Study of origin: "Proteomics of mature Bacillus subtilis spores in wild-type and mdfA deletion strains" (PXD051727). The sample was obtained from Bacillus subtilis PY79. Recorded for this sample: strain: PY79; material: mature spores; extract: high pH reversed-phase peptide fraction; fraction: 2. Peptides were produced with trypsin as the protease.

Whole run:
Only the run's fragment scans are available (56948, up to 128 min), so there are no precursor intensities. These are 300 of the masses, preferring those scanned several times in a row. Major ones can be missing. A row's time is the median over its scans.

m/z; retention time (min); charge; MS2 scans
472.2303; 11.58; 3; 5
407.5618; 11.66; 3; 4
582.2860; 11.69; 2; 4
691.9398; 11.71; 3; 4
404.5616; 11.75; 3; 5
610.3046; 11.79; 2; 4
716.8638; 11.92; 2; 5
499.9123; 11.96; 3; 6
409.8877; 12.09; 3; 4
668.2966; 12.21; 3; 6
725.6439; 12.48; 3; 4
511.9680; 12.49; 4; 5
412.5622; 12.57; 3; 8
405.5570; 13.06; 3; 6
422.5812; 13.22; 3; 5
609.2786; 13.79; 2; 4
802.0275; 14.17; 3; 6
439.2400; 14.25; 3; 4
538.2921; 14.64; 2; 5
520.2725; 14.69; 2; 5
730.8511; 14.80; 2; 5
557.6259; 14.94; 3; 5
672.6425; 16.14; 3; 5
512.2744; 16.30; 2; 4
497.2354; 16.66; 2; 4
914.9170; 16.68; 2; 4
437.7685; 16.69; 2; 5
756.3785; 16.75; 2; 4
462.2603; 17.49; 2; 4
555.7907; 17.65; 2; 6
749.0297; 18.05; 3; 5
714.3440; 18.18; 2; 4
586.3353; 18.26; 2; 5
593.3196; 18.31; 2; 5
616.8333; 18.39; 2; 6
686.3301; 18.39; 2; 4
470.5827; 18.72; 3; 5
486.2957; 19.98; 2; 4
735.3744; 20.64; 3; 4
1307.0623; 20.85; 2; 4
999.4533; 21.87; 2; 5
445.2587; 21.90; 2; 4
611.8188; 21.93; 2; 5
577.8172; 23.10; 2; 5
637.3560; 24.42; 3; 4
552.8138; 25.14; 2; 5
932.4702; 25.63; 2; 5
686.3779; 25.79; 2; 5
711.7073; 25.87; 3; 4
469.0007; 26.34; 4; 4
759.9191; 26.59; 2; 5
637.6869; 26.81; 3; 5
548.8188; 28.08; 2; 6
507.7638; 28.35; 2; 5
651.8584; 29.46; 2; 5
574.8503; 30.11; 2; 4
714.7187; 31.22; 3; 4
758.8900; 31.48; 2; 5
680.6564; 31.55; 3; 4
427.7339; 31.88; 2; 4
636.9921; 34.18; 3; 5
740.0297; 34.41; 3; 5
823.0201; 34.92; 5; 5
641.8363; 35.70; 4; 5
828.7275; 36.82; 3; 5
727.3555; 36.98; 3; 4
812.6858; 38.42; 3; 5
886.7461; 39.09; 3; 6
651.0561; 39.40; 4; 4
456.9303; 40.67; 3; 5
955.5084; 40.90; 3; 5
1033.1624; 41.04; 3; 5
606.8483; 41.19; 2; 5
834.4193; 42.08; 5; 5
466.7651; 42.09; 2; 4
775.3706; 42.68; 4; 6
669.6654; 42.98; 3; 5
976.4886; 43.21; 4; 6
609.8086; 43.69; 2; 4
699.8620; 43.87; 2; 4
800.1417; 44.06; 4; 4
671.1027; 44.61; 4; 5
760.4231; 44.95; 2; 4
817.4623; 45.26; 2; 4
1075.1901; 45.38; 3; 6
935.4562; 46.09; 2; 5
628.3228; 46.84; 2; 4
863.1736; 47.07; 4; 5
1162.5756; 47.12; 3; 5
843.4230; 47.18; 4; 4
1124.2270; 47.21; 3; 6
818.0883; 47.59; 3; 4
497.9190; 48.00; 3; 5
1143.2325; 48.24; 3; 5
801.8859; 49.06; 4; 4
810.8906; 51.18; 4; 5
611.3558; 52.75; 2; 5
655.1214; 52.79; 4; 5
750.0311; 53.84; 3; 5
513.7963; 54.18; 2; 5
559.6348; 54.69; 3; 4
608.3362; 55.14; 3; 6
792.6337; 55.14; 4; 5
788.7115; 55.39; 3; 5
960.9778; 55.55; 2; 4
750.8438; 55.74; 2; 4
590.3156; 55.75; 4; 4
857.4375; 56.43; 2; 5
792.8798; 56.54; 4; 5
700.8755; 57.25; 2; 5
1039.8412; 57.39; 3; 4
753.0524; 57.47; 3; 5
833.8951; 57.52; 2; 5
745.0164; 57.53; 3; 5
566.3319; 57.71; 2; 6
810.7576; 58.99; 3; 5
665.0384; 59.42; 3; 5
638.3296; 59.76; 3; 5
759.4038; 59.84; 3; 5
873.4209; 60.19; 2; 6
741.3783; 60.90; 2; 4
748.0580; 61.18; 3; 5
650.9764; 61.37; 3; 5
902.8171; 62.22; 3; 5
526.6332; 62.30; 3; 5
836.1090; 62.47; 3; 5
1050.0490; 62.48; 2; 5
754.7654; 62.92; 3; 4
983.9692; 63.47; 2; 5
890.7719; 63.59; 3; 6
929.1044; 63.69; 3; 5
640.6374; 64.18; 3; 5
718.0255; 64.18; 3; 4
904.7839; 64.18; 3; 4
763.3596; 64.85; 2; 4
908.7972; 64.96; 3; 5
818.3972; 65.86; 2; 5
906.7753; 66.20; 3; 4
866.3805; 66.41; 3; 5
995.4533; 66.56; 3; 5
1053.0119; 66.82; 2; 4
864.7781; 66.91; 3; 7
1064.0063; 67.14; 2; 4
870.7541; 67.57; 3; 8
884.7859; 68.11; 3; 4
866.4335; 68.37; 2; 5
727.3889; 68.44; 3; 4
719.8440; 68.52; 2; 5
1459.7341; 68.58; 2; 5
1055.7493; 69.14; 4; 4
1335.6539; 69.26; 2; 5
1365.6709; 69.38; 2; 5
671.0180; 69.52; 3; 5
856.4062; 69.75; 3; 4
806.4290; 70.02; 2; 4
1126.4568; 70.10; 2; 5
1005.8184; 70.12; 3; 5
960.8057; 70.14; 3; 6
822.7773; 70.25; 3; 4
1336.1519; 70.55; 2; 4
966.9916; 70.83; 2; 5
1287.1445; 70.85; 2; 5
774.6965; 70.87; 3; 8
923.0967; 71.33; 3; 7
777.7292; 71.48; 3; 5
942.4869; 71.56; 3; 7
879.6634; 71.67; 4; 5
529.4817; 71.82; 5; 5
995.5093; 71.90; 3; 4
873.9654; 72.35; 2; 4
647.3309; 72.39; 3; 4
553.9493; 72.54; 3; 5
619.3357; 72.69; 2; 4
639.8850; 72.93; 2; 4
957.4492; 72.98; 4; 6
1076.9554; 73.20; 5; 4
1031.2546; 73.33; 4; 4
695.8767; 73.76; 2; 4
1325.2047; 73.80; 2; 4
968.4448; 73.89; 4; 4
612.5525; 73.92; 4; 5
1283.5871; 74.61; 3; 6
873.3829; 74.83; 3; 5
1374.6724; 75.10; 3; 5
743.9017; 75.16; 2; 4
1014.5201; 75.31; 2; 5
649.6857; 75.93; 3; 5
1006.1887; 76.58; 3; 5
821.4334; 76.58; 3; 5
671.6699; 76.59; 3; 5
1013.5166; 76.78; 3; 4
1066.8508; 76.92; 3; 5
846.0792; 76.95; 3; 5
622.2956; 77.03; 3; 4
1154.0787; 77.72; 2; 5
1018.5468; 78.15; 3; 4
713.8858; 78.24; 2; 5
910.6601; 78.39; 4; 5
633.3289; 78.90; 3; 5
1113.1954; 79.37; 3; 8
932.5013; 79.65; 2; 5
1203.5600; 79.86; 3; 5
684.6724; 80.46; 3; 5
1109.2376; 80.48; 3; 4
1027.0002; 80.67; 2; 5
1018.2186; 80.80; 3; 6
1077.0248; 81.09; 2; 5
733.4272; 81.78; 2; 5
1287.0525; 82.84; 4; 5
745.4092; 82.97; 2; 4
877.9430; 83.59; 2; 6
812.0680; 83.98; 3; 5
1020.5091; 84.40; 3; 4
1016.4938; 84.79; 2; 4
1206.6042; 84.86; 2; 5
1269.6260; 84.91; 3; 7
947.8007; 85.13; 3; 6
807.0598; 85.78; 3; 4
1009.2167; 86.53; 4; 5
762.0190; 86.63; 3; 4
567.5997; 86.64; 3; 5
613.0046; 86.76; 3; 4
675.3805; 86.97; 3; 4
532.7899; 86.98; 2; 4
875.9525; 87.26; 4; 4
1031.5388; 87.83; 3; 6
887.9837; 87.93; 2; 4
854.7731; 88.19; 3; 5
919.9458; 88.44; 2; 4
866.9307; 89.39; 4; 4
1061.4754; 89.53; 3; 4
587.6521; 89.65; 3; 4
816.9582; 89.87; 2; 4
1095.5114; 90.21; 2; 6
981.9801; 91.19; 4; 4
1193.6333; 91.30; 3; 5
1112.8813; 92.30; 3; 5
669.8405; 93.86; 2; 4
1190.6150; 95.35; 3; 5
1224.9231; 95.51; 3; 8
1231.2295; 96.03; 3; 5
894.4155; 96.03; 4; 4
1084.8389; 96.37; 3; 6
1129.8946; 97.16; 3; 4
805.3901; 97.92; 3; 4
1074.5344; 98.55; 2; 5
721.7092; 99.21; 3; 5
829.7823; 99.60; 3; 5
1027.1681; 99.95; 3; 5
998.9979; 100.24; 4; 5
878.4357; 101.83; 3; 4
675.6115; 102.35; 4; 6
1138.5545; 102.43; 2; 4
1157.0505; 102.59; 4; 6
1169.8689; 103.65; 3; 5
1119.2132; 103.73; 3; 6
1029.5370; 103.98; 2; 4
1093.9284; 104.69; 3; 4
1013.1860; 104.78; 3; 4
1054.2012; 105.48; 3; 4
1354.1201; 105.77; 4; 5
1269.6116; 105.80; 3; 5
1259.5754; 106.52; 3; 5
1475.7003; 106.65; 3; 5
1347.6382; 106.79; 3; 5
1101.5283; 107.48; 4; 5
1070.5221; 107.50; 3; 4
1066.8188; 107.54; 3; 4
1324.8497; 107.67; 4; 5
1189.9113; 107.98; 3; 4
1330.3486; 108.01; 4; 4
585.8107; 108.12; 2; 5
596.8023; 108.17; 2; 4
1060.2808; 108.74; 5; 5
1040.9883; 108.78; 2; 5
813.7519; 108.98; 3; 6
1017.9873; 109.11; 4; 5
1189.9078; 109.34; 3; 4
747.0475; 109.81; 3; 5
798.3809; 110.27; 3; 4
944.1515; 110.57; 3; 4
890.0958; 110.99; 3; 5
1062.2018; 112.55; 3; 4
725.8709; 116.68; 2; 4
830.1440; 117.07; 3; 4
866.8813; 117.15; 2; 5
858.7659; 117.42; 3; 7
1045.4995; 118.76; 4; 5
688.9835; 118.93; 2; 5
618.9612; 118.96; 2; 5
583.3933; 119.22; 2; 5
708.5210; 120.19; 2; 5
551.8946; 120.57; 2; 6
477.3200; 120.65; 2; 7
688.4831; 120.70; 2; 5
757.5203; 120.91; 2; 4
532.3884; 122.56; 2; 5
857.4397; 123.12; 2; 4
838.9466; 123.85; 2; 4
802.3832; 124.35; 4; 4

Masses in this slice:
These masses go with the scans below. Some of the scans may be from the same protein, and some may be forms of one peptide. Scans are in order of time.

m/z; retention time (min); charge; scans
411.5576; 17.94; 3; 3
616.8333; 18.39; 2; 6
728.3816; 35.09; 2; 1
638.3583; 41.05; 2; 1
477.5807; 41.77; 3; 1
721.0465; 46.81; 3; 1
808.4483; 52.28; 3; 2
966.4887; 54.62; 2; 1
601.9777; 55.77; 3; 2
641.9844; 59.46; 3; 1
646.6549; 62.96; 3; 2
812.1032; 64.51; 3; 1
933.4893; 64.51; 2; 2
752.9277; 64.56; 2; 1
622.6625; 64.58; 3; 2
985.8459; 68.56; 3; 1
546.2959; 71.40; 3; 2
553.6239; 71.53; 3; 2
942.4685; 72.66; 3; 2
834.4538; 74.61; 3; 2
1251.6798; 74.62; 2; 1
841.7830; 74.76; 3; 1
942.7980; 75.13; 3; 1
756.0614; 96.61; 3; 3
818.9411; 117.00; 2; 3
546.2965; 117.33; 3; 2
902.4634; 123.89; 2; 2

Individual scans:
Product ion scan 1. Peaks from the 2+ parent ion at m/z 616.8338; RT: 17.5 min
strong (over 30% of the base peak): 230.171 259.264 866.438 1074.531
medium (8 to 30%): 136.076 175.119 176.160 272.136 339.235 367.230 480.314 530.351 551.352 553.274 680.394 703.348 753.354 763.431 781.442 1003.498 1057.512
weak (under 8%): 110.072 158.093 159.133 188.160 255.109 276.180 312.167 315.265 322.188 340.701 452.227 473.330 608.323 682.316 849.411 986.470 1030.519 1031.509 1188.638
Proposed peptide: [TMT6plex]-HLAETYNR (0.99)
Labelled peaks:
230.171: whole tag
866.438: y7
367.230: b1
753.354: y6
175.119: y1
680.394: b4
553.274: y4
781.442: b5
480.314: b2
763.431: b5-H2O
551.352: b3
136.076: imm(Y)
339.235: a1
272.136: y2-NH3
682.316: y5
110.072: imm(H)
158.093: y1-NH3
340.701: b4^2
452.227: y3
608.323: parent-NH3^2
849.411: y7-NH3

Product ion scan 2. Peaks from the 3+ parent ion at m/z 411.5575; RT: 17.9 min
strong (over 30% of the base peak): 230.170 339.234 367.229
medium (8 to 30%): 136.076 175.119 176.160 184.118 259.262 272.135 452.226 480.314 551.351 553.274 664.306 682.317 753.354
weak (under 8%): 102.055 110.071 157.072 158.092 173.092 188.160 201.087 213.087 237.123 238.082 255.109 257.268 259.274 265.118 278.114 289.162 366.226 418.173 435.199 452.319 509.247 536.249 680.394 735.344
Same neutral mass as scan 1, in a different charge state and at about the same time. Recurring here: scan 1's b2, b3, b4, y1, y3, y4, y5 and y6.
Proposed peptide: [TMT6plex]-HLAETYNR (0.99)
Labelled peaks:
367.229: b1
339.234: a1
230.170: whole tag
480.314: b2
553.274: y4
682.317: y5
136.076: imm(Y)
452.226: y3
175.119: y1
753.354: y6
272.135: y2-NH3
664.306: y5-H2O
184.118: b1^2
551.351: b3
237.123: internal TY-CO
289.162: y2
452.319: a2
435.199: y3-NH3
158.092: y1-NH3
680.394: b4
201.087: internal AE
102.055: imm(E)
278.114: internal YN
536.249: y4-NH3
265.118: internal TY
173.092: internal AE-CO
110.071: imm(H)
735.344: y6-H2O

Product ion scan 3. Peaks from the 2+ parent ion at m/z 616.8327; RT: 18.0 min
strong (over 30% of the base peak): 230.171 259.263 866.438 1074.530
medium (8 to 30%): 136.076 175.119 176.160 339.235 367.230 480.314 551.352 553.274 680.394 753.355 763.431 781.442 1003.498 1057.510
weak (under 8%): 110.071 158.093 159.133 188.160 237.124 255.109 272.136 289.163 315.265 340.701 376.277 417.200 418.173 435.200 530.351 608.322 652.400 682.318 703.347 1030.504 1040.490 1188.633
The same neutral mass as scan 2, in a different charge state and at about the same time. The peaks in common include that scan's b2, b3, b4, y1, y2, y4, y5 and y6.
Proposed peptide: [TMT6plex]-HLAETYNR (0.99)
Labelled peaks:
230.171: whole tag
866.438: y7
367.230: b1
753.355: y6
175.119: y1
553.274: y4
680.394: b4
551.352: b3
480.314: b2
763.431: b5-H2O
781.442: b5
339.235: a1
136.076: imm(Y)
272.136: y2-NH3
340.701: b4^2
682.318: y5
110.071: imm(H)
158.093: y1-NH3
608.322: parent-NH3^2
652.400: a4
435.200: y3-NH3
289.163: y2

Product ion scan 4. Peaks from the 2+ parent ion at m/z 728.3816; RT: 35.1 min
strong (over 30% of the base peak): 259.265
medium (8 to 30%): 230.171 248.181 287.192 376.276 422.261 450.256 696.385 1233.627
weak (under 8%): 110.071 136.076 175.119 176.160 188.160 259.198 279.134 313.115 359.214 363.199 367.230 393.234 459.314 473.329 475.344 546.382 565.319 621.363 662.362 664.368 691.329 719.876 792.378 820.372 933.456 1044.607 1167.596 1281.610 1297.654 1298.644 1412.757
Proposed peptide: [TMT6plex]-EC[Carbamidomethyl]TAELM[Oxidation]K[TMT6plex] (0.90)
Labelled peaks:
230.171: whole tag
696.385: parent-CH4SO^2
376.276: y1
820.372: b5
933.456: b6
719.876: parent-NH3^2
359.214: b1
459.314: y2-CH4SO
691.329: b4
792.378: a5

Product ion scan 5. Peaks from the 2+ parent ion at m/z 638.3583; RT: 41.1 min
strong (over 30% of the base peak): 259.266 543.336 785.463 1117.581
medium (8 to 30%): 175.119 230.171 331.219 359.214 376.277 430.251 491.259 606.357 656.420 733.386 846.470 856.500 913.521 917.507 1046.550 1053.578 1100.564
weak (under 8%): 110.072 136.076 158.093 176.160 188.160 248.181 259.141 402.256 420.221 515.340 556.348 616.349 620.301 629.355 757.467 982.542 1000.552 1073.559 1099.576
Proposed peptide: [TMT6plex]-EALLEAGSTR (0.99)
Labelled peaks:
543.336: b3
785.463: b5
230.171: whole tag
917.507: y9
656.420: b4
491.259: y5
430.251: b2
359.214: b1
175.119: y1
331.219: a1
913.521: b7
733.386: y7
846.470: y8
856.500: b6
259.141: y2-NH3
620.301: y6
402.256: a2
629.355: parent-H2O^2
158.093: y1-NH3
515.340: a3
1000.552: b8
757.467: a5
982.542: b8-H2O
420.221: y4

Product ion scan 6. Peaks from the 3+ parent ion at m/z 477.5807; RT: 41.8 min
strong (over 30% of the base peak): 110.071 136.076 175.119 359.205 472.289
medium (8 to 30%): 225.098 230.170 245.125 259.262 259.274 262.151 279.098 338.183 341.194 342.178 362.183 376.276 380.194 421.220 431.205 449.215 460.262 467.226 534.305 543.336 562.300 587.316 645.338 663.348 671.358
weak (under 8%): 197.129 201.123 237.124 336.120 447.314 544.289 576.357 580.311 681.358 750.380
Proposed peptide: ELHSITYDLPSR (0.99)
Labelled peaks:
359.205: y3
136.076: imm(Y)
472.289: y4
175.119: y1
110.071: imm(H)
449.215: b4-H2O
380.194: b3
587.316: y5
342.178: y3-NH3
362.183: b3-H2O
467.226: b4
262.151: y2
338.183: internal LHS
279.098: internal YD
562.300: b5-H2O
663.348: b6-H2O
225.098: internal HS
341.194: y3-H2O
245.125: y2-NH3
201.123: internal SI
750.380: y6
681.358: b6
580.311: b5

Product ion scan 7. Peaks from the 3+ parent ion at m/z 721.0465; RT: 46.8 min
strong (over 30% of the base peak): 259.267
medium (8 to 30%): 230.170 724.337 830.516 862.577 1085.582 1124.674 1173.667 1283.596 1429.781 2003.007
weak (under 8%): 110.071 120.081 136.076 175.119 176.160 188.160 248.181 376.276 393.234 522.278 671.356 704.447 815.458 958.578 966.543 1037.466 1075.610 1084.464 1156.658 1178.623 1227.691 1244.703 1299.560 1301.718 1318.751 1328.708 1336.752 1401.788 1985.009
Proposed peptide: [TMT6plex]-YESDTPDFDK[TMT6plex]EK[TMT6plex] (0.99)
Labelled peaks:
230.170: whole tag
724.337: b4
862.577: y3
1124.674: y5
1336.752: y7
120.081: imm(F)
376.276: y1
1037.466: b7
1318.751: y7-H2O
136.076: imm(Y)
522.278: b2
393.234: b1
1299.560: b9

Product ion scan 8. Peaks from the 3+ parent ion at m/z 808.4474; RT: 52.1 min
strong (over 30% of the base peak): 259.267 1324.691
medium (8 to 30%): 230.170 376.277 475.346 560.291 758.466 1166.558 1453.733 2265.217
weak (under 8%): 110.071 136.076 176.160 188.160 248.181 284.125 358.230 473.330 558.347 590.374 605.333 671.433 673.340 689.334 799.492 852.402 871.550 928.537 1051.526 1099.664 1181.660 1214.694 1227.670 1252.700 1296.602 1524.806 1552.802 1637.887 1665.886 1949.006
Proposed peptide: [TMT6plex]-QSDEYK[TMT6plex]N[Deamidated]EVLPADVK[TMT6plex] (0.99)
Labelled peaks:
1324.691: b7
230.170: whole tag
758.466: y5
475.346: y2
1453.733: b8
376.277: y1
560.291: b3
1099.664: y8
1552.802: b9
1665.886: b10
689.334: b4
1524.806: a9
871.550: y6
605.333: b6^2
284.125: internal PAD
590.374: y3
358.230: b1
1637.887: a10
1949.006: b13
1214.694: y9
852.402: b5
136.076: imm(Y)

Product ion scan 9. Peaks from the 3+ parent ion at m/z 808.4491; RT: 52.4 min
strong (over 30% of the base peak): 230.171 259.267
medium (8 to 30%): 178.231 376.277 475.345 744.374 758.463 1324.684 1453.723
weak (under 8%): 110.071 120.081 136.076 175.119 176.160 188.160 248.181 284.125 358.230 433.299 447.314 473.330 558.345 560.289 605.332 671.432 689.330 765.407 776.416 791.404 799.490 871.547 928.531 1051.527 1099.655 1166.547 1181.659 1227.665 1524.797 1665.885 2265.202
Same precursor as scan 8 and at about the same time. The peaks in common include that scan's b7, b8, b10, y1, y2, y5, y6 and y8.
Proposed peptide: [TMT6plex]-QSDEYK[TMT6plex]N[Deamidated]EVLPADVK[TMT6plex] (0.99)
Labelled peaks:
230.171: whole tag
1324.684: b7
376.277: y1
758.463: y5
475.345: y2
1453.723: b8
560.289: b3
1099.655: y8
136.076: imm(Y)
358.230: b1
1665.885: b10
871.547: y6
284.125: internal PAD
689.330: b4
605.332: b6^2

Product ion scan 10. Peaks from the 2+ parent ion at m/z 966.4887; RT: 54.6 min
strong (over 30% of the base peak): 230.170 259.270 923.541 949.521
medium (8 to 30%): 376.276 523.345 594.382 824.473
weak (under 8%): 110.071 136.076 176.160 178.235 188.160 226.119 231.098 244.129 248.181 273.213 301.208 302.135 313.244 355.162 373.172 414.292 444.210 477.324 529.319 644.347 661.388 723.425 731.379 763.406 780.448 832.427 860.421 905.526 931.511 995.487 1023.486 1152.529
Proposed peptide: [TMT6plex]-ALDDSEYETW[Oxidation]TK[TMT6plex] (0.75)
Labelled peaks:
230.170: whole tag
376.276: y1
644.347: b4
860.421: b6
529.319: b3
301.208: b1
661.388: y3-H2O
273.213: a1
780.448: y4
1152.529: b8
477.324: y2
832.427: a6
1023.486: b7
414.292: b2
731.379: b5
136.076: imm(Y)
995.487: a7

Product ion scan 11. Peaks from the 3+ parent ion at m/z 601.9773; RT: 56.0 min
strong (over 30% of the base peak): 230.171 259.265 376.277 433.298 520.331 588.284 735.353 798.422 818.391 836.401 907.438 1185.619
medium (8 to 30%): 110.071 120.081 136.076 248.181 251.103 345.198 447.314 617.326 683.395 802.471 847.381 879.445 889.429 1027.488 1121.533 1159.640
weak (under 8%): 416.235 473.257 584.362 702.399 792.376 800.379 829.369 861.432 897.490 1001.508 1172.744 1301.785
Proposed peptide: [TMT6plex]-N[Deamidated]AGDFTAVDYSGK[TMT6plex] (0.99)
Labelled peaks:
818.391: b6-H2O
588.284: b4
520.331: y3
433.298: y2
376.277: y1
230.171: whole tag
907.438: b7
836.401: b6
798.422: y5
735.353: b5
683.395: y4
136.076: imm(Y)
345.198: b1
120.081: imm(F)
1121.533: b9
889.429: b7-H2O
879.445: a7
251.103: internal YS
473.257: b3
897.490: y6
416.235: b2

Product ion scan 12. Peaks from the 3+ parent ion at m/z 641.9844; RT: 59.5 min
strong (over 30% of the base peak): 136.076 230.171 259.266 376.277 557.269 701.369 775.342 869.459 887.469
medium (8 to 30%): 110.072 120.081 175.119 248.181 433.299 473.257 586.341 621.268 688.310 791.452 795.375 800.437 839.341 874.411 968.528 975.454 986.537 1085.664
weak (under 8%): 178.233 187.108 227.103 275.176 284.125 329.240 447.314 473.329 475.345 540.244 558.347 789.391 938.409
Proposed peptide: [TMT6plex]-ENIDVSVVSMPSM[Oxidation]DR (0.98)
Labelled peaks:
701.369: b4
869.459: b6-H2O
887.469: b6
775.342: y7-CH4SO
557.269: y5-CH4SO
230.171: whole tag
621.268: y5
800.437: b5
874.411: y8-CH4SO
586.341: b3
175.119: y1
473.257: b2
839.341: y7
986.537: b7
688.310: y6-CH4SO
968.528: b7-H2O
558.347: a3
938.409: y8
187.108: internal VS

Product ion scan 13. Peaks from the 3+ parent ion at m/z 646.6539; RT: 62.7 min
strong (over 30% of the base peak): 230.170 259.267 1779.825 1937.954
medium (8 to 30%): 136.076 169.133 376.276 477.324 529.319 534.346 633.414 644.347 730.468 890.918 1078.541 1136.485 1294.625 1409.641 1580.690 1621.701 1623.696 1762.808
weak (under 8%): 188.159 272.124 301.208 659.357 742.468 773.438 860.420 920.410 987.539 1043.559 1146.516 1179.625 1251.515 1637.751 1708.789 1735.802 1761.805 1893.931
Proposed peptide: [TMT6plex]-ALDDSEYETWTK[TMT6plex], carrying a sodium ion in place of a proton (+21.982 Da) at an undetermined site (0.90)
Labelled peaks:
1937.954: parent
230.170: whole tag
1294.625: y8
136.076: imm(Y)
1078.541: y6
644.347: b4
376.276: y1
1409.641: y9
529.319: b3
477.324: y2
1637.751: y11
301.208: b1
860.420: b6

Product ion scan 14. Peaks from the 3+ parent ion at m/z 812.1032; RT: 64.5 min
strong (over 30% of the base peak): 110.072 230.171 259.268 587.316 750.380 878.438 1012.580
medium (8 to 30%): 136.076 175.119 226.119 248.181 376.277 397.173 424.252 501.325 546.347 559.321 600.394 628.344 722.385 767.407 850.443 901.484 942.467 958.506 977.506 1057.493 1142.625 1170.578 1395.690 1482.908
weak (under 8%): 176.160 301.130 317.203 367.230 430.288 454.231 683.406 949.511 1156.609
Proposed peptide: [TMT6plex]-SIAVGEDGPTHEPVEQLASLR (0.90)
Labelled peaks:
230.171: whole tag
1012.580: y9
110.072: imm(H)
501.325: b3
767.407: y14^2
958.506: b8
175.119: y1
901.484: b7
600.394: b4
454.231: internal PVEQ
430.288: b2
1156.609: b10
317.203: b1

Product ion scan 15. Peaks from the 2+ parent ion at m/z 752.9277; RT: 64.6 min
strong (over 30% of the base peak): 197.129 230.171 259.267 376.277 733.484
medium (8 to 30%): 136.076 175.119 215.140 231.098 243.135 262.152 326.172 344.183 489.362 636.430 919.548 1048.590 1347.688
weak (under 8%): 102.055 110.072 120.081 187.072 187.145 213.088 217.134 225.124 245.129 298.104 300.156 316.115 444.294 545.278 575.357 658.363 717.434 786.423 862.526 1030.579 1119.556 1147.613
Proposed peptide: LTEIEGEPFLK[TMT6plex] (0.99)
Labelled peaks:
733.484: y4
376.277: y1
197.129: b2-H2O
230.171: whole tag
489.362: y2
326.172: b3-H2O
919.548: y6
215.140: b2
636.430: y3
1048.590: y7
344.183: b3
231.098: internal TE
243.135: internal EI
300.156: internal IEG
102.055: imm(E)
213.088: internal TE-H2O
245.129: internal PF
120.081: imm(F)
217.134: internal PF-CO
1030.579: y7-H2O
862.526: y5
187.145: a2
187.072: internal EG
298.104: internal EGE-H2O
316.115: internal EGE
225.124: internal EI-H2O

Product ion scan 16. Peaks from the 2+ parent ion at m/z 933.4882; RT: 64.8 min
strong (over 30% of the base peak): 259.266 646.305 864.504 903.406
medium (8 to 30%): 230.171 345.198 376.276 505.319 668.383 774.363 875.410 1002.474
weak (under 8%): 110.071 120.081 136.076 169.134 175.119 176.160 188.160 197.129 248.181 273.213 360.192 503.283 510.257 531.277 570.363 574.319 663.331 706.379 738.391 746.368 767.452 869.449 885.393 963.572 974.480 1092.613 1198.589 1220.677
Proposed peptide: [TMT6plex]-DWDQEVPVYEK[TMT6plex] (0.99)
Labelled peaks:
903.406: b5
864.504: y5
646.305: b3
230.171: whole tag
345.198: b1
875.410: a5
774.363: b4
376.276: y1
668.383: y3
1002.474: b6
505.319: y2
974.480: a6
746.368: a4
503.283: a2
963.572: y6
136.076: imm(Y)
531.277: b2
767.452: y4
197.129: internal VP
1220.677: y8
1198.589: b8
169.134: internal VP-CO
1092.613: y7
360.192: internal PVY
885.393: b5-H2O

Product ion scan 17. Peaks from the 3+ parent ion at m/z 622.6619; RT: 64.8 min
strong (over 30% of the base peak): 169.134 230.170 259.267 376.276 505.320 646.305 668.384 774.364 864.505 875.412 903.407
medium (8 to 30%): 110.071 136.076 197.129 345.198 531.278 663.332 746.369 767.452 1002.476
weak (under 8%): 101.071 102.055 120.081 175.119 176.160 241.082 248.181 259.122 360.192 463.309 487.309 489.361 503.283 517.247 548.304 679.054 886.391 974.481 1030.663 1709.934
The same neutral mass as scan 16, at another charge and at about the same time. Shared peaks include that scan's b4, b5, b6, y1, y2, y3, y4 and y5.
Proposed peptide: [TMT6plex]-DWDQEVPVYEK[TMT6plex] (0.99)
Labelled peaks:
903.407: b5
668.384: y3
646.305: b3
864.505: y5
774.364: b4
376.276: y1
875.412: a5
169.134: internal VP-CO
505.320: y2
230.170: whole tag
767.452: y4
345.198: b1
136.076: imm(Y)
197.129: internal VP
1002.476: b6
746.369: a4
531.278: b2
102.055: imm(E)
974.481: a6
503.283: a2
487.309: y2-H2O
101.071: imm(Q)
360.192: internal PVY

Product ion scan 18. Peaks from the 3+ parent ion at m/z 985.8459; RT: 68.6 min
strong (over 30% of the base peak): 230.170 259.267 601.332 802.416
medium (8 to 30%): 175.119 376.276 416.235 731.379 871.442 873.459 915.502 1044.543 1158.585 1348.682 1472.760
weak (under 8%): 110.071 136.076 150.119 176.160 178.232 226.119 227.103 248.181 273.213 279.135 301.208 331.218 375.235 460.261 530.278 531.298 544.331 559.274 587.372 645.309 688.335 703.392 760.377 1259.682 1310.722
Proposed peptide: [TMT6plex]-TEAAEALENVNLPDDAK[TMT6plex]DPEISR (0.99)
Labelled peaks:
601.332: y5
230.170: whole tag
802.416: b6
731.379: b5
915.502: b7
1158.585: b9
1044.543: b8
871.442: internal PDDAK[TMT6plex]D
175.119: y1
531.298: b3
460.261: b2
544.331: internal DAK[TMT6plex]
375.235: y3
1259.682: y9
331.218: b1

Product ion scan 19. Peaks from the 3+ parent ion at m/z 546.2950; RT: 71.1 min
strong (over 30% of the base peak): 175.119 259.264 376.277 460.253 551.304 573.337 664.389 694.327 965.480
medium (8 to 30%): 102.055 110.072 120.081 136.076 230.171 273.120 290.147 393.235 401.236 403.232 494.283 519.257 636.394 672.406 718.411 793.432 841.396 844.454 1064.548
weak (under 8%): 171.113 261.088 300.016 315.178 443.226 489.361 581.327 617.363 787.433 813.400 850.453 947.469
Proposed peptide: [TMT6plex]-YTGLEGDVLGIDR (0.99)
Labelled peaks:
965.480: b7
551.304: b3
460.253: y4
664.389: b4
573.337: y5
175.119: y1
230.171: whole tag
636.394: a4
793.432: b5
672.406: y6
844.454: y8
136.076: imm(Y)
393.235: b1
102.055: imm(E)
494.283: b2
273.120: y2-NH3
1064.548: b8
403.232: y3
290.147: y2
947.469: b7-H2O
850.453: b6
787.433: y7
171.113: internal GL
443.226: y4-NH3

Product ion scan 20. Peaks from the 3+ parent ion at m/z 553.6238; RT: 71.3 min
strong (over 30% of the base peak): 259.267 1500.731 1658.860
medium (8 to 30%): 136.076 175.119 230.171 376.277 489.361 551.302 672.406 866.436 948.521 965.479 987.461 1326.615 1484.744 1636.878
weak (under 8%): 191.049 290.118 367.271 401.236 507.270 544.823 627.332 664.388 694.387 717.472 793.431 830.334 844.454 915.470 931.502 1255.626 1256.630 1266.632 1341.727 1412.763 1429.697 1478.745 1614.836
Compared with scan 19, this peptide measures about 21.99 Da heavier. Shared peaks include scan 19's b3, b4, y1, y6 and y8. Shifted by that mass: that scan's b7 to 987.461.
Proposed peptide: [TMT6plex]-YTGLEGDVLGIDR, carrying a sodium ion in place of a proton (+21.982 Da) at an undetermined site (0.90)
Labelled peaks:
1658.860: parent
175.119: y1
987.461: b7
1484.744: b12
672.406: y6
230.171: whole tag
551.302: b3
136.076: imm(Y)
1256.630: b10
844.454: y8
664.388: b4
1266.632: y12

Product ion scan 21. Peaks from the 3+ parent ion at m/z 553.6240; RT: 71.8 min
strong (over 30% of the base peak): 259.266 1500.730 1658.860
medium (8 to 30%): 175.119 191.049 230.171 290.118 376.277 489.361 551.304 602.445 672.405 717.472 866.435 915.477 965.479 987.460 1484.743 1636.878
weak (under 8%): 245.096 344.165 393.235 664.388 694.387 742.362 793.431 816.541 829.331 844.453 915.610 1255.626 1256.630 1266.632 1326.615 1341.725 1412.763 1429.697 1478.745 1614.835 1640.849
The same precursor as scan 20. A modification may sit on another residue here, which would move the fragments between the two sites. Recurring here: that scan's b3, b4, b7, b10, b12, y1, y6 and y12.
Proposed peptide: [TMT6plex]-YTGLEGDVLGIDR, carrying a sodium ion in place of a proton (+21.982 Da) at an undetermined site (0.90)
Labelled peaks:
1658.860: parent
987.460: b7
175.119: y1
1484.743: b12
672.405: y6
866.435: y8
230.171: whole tag
551.304: b3
664.388: b4
1256.630: b10
793.431: b5
1266.632: y12
393.235: b1

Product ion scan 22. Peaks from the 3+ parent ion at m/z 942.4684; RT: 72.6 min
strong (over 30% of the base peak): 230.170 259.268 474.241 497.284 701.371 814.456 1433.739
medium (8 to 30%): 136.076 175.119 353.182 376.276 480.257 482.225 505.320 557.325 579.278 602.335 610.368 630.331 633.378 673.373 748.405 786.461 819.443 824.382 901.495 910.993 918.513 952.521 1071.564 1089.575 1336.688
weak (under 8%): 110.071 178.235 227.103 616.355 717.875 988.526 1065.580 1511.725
Proposed peptide: [TMT6plex]-NVNSGLSSTYDEYTFVADQEK[TMT6plex] (0.99)
Labelled peaks:
814.456: b6
230.170: whole tag
376.276: y1
136.076: imm(Y)
819.443: y5
901.495: b7
748.405: y4
633.378: y3
918.513: y6
505.320: y2
1071.564: b9-H2O
1089.575: b9
557.325: b3
616.355: y3-NH3
1065.580: y7
988.526: b8

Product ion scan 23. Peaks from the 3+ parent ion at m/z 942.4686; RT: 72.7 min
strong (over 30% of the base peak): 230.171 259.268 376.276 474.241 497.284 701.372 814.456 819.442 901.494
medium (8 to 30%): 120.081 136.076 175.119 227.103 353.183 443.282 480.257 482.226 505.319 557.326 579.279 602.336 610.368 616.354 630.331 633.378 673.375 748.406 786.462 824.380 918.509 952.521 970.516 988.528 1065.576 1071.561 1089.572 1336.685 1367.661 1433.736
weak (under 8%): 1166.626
The same precursor as scan 22 and at about the same time. Recurring here: that scan's b9, y1, y2, y3, y4, y5, y6 and y7.
Proposed peptide: [TMT6plex]-NVNSGLSSTYDEYTFVADQEK[TMT6plex] (0.99)
Labelled peaks:
814.456: b6
701.372: b5
230.171: whole tag
901.494: b7
376.276: y1
819.442: y5
136.076: imm(Y)
633.378: y3
748.406: y4
1071.561: b9-H2O
505.319: y2
918.509: y6
1089.572: b9
988.528: b8
616.354: y3-NH3
557.326: b3
970.516: b8-H2O
1367.661: b11
1065.576: y7
120.081: imm(F)
443.282: b2
1166.626: y8

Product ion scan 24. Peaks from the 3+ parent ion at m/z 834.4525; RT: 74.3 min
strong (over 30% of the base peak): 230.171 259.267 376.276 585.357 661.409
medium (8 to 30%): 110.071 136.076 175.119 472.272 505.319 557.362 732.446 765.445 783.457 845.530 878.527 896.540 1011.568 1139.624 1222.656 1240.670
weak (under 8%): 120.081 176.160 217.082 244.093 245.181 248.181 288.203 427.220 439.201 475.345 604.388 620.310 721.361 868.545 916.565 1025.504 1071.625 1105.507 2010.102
Proposed peptide: [TMT6plex]-QNLPTIDQTSEEALAGVEK[TMT6plex] (0.99)
Labelled peaks:
585.357: b3
661.409: y4
376.276: y1
230.171: whole tag
896.540: b6
732.446: y5
505.319: y2
1011.568: b7
783.457: b5
1240.670: b9
1139.624: b8
472.272: b2
845.530: y6
765.445: b5-H2O
878.527: b6-H2O
1222.656: b9-H2O
557.362: a3
604.388: y3
244.093: internal DQ
427.220: internal PTID
916.565: y7
868.545: a6
217.082: internal SE

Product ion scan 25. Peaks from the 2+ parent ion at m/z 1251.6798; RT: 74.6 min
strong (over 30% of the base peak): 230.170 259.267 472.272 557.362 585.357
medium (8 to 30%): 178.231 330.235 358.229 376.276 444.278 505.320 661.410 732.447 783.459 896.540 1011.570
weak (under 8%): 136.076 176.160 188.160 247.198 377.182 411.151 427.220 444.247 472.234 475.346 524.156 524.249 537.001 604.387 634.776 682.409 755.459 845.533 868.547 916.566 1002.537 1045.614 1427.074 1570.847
Proposed peptide: [TMT6plex]-QNLPTIDQTSEEALAGVEK[TMT6plex] selected as M+1 (0.98)
Labelled peaks:
472.272: b2
230.170: whole tag
585.357: b3
557.362: a3
358.229: b1
376.276: y1
732.447: y5
661.410: y4
505.320: y2
783.459: b5
1011.570: b7
330.235: a1
444.278: a2
896.540: b6
604.387: y3
845.533: y6
916.566: y7
868.547: a6
682.409: b4
1045.614: y8
427.220: internal PTID
755.459: a5

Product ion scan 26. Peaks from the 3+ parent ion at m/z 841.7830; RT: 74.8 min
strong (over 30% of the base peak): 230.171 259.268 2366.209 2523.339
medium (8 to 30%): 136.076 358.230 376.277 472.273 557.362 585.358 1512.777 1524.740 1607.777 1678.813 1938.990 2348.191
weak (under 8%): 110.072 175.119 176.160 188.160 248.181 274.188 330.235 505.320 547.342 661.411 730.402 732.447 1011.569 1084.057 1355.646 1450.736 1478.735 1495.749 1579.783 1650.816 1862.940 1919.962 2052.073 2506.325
Proposed peptide: not identified

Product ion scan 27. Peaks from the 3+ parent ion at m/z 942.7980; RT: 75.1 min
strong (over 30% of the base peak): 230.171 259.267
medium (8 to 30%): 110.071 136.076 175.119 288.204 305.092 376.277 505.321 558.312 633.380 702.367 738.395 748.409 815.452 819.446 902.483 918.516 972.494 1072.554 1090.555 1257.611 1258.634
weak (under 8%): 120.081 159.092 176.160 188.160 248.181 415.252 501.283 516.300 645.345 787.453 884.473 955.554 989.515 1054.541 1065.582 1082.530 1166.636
Relative to scan 23, this peptide measures about 0.99 Da heavier. The peaks in common include scan 23's y1, y2, y3, y4, y5, y6, y7 and y8. Shifted by that mass: that scan's b3 to 558.312, b5 to 702.367, b6 to 815.452, b7 to 902.483, b8 to 989.515.
Proposed peptide: [TMT6plex]-NVN[Deamidated]SGLSSTYDEYTFVADQEK[TMT6plex] (0.65); [TMT6plex]-N[Deamidated]VNSGLSSTYDEYTFVADQEK[TMT6plex] (0.30)
Positional isomers that this scan does not fully resolve.
Labelled peaks (top candidate):
230.171: whole tag
376.277: y1
136.076: imm(Y)
815.452: b6
819.446: y5
702.367: b5
902.483: b7
558.312: b3
748.409: y4
633.380: y3
972.494: b8-NH3
1072.554: b9-H2O
505.321: y2
918.516: y6
1090.555: b9
120.081: imm(F)
787.453: a6
989.515: b8
1082.530: y17-H2O^2
1065.582: y7
645.345: b4
884.473: b7-H2O
1166.636: y8

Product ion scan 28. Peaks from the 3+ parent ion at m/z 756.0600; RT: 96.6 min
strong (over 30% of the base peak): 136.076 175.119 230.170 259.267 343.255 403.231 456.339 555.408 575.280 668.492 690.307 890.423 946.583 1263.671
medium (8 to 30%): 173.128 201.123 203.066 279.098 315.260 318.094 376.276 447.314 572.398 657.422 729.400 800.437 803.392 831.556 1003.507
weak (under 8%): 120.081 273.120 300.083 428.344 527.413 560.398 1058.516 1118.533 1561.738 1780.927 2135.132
Proposed peptide: [TMT6plex]-LIVLYDSN[Deamidated]DISLDGDLDR (0.98)
Labelled peaks:
555.408: b3
668.492: b4
890.423: y8
456.339: b2
575.280: y5
136.076: imm(Y)
175.119: y1
343.255: b1
690.307: y6
946.583: b6
230.170: whole tag
403.231: y3
1263.671: b9
803.392: y7
831.556: b5
1003.507: y9
201.123: internal IS
318.094: internal DSN[Deamidated]
279.098: internal YD
173.128: internal IS-CO
203.066: internal DS
315.260: a1
273.120: y2-NH3
527.413: a3
1118.533: y10
300.083: internal DSN[Deamidated]-H2O
428.344: a2

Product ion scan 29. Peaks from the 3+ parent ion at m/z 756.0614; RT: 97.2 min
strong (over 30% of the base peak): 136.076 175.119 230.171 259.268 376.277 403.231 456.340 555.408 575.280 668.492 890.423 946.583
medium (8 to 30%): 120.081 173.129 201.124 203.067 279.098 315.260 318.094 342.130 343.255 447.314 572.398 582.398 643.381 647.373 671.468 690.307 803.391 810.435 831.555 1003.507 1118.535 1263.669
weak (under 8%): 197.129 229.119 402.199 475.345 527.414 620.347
The same precursor as scan 28. Recurring here: that scan's y1, y3, y5, y6, y7, y8, y9 and y10.
Proposed peptide: [TMT6plex]-LIVLYDSN[Deamidated]DISLDGDLDR (0.95)
Labelled peaks:
555.408: b3
668.492: b4
890.423: y8
456.340: b2
136.076: imm(Y)
575.280: y5
230.171: whole tag
403.231: y3
175.119: y1
946.583: b6
343.255: b1
1263.669: b9
690.307: y6
803.391: y7
1003.507: y9
831.555: b5
201.124: internal IS
318.094: internal DSN[Deamidated]
203.067: internal DS
315.260: a1
279.098: internal YD
173.129: internal IS-CO
1118.535: y10
402.199: y7^2
527.414: a3
229.119: internal DI

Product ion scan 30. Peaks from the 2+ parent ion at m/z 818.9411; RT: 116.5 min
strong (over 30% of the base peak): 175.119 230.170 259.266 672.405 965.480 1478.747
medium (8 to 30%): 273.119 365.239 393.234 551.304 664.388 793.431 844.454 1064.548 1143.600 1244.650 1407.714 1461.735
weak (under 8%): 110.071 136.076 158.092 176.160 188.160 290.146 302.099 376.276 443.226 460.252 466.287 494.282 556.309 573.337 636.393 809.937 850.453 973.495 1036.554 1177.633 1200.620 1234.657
Same neutral mass as scan 19, at another charge, but 45 min later. Recurring here: scan 19's b7, b8, y1, y2, y4, y5, y6 and y8.
Proposed peptide: [TMT6plex]-YTGLEGDVLGIDR (0.99)
Labelled peaks:
965.480: b7
230.170: whole tag
672.405: y6
175.119: y1
1244.650: y12
393.234: b1
844.454: y8
1064.548: b8
664.388: b4
365.239: a1
551.304: b3
1143.600: y11
793.431: b5
273.119: y2-NH3
494.282: b2
1177.633: b9
1234.657: b10
460.252: y4
809.937: parent-H2O^2
973.495: y9
636.393: a4
850.453: b6
573.337: y5
136.076: imm(Y)
158.092: y1-NH3
290.146: y2
466.287: a2
556.309: y5-NH3
443.226: y4-NH3
1036.554: a8
302.099: internal EGD

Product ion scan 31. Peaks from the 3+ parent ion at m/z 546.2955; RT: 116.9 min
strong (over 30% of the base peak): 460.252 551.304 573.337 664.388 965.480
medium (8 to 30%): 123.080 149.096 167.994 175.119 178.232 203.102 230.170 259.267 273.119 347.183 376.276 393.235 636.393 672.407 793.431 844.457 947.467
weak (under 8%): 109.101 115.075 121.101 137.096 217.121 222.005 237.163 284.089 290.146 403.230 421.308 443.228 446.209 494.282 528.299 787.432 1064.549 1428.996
Same precursor as scan 19, but 46 min later. Recurring here: that scan's y1, y2, y3, y4, y5, y6, y7 and y8.
Proposed peptide: [TMT6plex]-YTGLEGDVLGIDR (0.99)
Labelled peaks:
965.480: b7
551.304: b3
460.252: y4
664.388: b4
573.337: y5
175.119: y1
672.407: y6
793.431: b5
844.457: y8
636.393: a4
273.119: y2-NH3
230.170: whole tag
393.235: b1
947.467: b7-H2O
494.282: b2
1064.549: b8
403.230: y3
787.432: y7
290.146: y2
443.228: y4-NH3

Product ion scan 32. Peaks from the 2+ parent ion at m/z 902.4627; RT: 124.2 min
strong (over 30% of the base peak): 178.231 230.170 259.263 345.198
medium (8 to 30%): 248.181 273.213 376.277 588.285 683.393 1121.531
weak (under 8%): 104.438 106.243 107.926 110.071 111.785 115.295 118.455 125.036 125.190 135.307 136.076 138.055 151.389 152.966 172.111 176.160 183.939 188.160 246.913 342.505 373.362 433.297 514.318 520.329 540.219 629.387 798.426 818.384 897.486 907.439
The same neutral mass as scan 11, in a different charge state, but 68 min later. The peaks in common include that scan's b7, b9, y1, y2, y3, y4, y5 and y6.
Proposed peptide: [TMT6plex]-N[Deamidated]AGDFTAVDYSGK[TMT6plex] (0.99)
Labelled peaks:
345.198: b1
230.170: whole tag
683.393: y4
376.277: y1
588.285: b4
1121.531: b9
907.439: b7
897.486: y6
433.297: y2
520.329: y3
798.426: y5
818.384: b6-H2O
136.076: imm(Y)

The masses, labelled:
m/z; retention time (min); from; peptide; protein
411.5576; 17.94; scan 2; [TMT6plex]-HLAETYNR; tkt
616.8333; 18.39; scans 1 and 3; [TMT6plex]-HLAETYNR; tkt
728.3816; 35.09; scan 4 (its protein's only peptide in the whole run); [TMT6plex]-EC[Carbamidomethyl]TAELM[Oxidation]K[TMT6plex]; radA (rests on one peptide)
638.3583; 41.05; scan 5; [TMT6plex]-EALLEAGSTR; swrC
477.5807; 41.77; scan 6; ELHSITYDLPSR; cotS
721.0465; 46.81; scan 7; [TMT6plex]-YESDTPDFDK[TMT6plex]EK[TMT6plex]; swrC
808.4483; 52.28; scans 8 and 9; [TMT6plex]-QSDEYK[TMT6plex]N[Deamidated]EVLPADVK[TMT6plex]; tkt
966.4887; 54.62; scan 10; [TMT6plex]-ALDDSEYETW[Oxidation]TK[TMT6plex] (uncertain); cotS, if the peptide is right
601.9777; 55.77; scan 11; [TMT6plex]-N[Deamidated]AGDFTAVDYSGK[TMT6plex]; tkt
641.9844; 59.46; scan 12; [TMT6plex]-ENIDVSVVSMPSM[Oxidation]DR; tkt
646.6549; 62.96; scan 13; [TMT6plex]-ALDDSEYETWTK[TMT6plex] plus a sodium ion in place of a proton (+21.982 Da), site not determined; cotS
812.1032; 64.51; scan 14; [TMT6plex]-SIAVGEDGPTHEPVEQLASLR; tkt
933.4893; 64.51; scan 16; [TMT6plex]-DWDQEVPVYEK[TMT6plex]; tkt
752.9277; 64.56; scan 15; LTEIEGEPFLK[TMT6plex]; cotS
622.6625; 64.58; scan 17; [TMT6plex]-DWDQEVPVYEK[TMT6plex]; tkt
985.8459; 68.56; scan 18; [TMT6plex]-TEAAEALENVNLPDDAK[TMT6plex]DPEISR; swrC
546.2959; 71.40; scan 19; [TMT6plex]-YTGLEGDVLGIDR; tkt
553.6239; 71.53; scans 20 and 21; [TMT6plex]-YTGLEGDVLGIDR with a sodium ion in place of a proton (+21.982 Da) (unlocalised); tkt
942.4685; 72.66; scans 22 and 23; [TMT6plex]-NVNSGLSSTYDEYTFVADQEK[TMT6plex]; swrC
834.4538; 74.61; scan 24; [TMT6plex]-QNLPTIDQTSEEALAGVEK[TMT6plex]; tkt
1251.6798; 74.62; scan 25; [TMT6plex]-QNLPTIDQTSEEALAGVEK[TMT6plex] selected as M+1; tkt
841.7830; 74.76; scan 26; unassigned; -
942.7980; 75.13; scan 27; [TMT6plex]-NVN[Deamidated]SGLSSTYDEYTFVADQEK[TMT6plex] (site uncertain); swrC
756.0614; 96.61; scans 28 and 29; [TMT6plex]-LIVLYDSN[Deamidated]DISLDGDLDR; tkt
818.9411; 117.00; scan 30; [TMT6plex]-YTGLEGDVLGIDR; tkt
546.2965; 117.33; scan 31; [TMT6plex]-YTGLEGDVLGIDR; tkt
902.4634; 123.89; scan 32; [TMT6plex]-N[Deamidated]AGDFTAVDYSGK[TMT6plex]; tkt

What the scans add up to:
- Scans 1, 2, 3, 8, 9, 11, 12, 14, 16, 17, 19, 20, 21, 24, 25, 28, 29, 30, 31 and 32: 9 peptides of Transketolase (tkt, P45694). These scans cover residues 133-140, 179-196, 340-350, 391-403, 463-483, 521-539, 576-590, 594-608 and 624-636 of its 667 residues.
- Scans 5, 7, 18, 22, 23 and 27: 4 peptides of Swarming motility protein SwrC (swrC, O31501). These scans cover residues 107-129, 652-663, 724-744 and 971-980 of its 1052 residues.
- Scans 6, 13 and 15: 3 peptides of Spore coat protein S (cotS, P46914). These scans cover residues 193-204 and 222-244 of its 351 residues. Scan 10 may belong here too.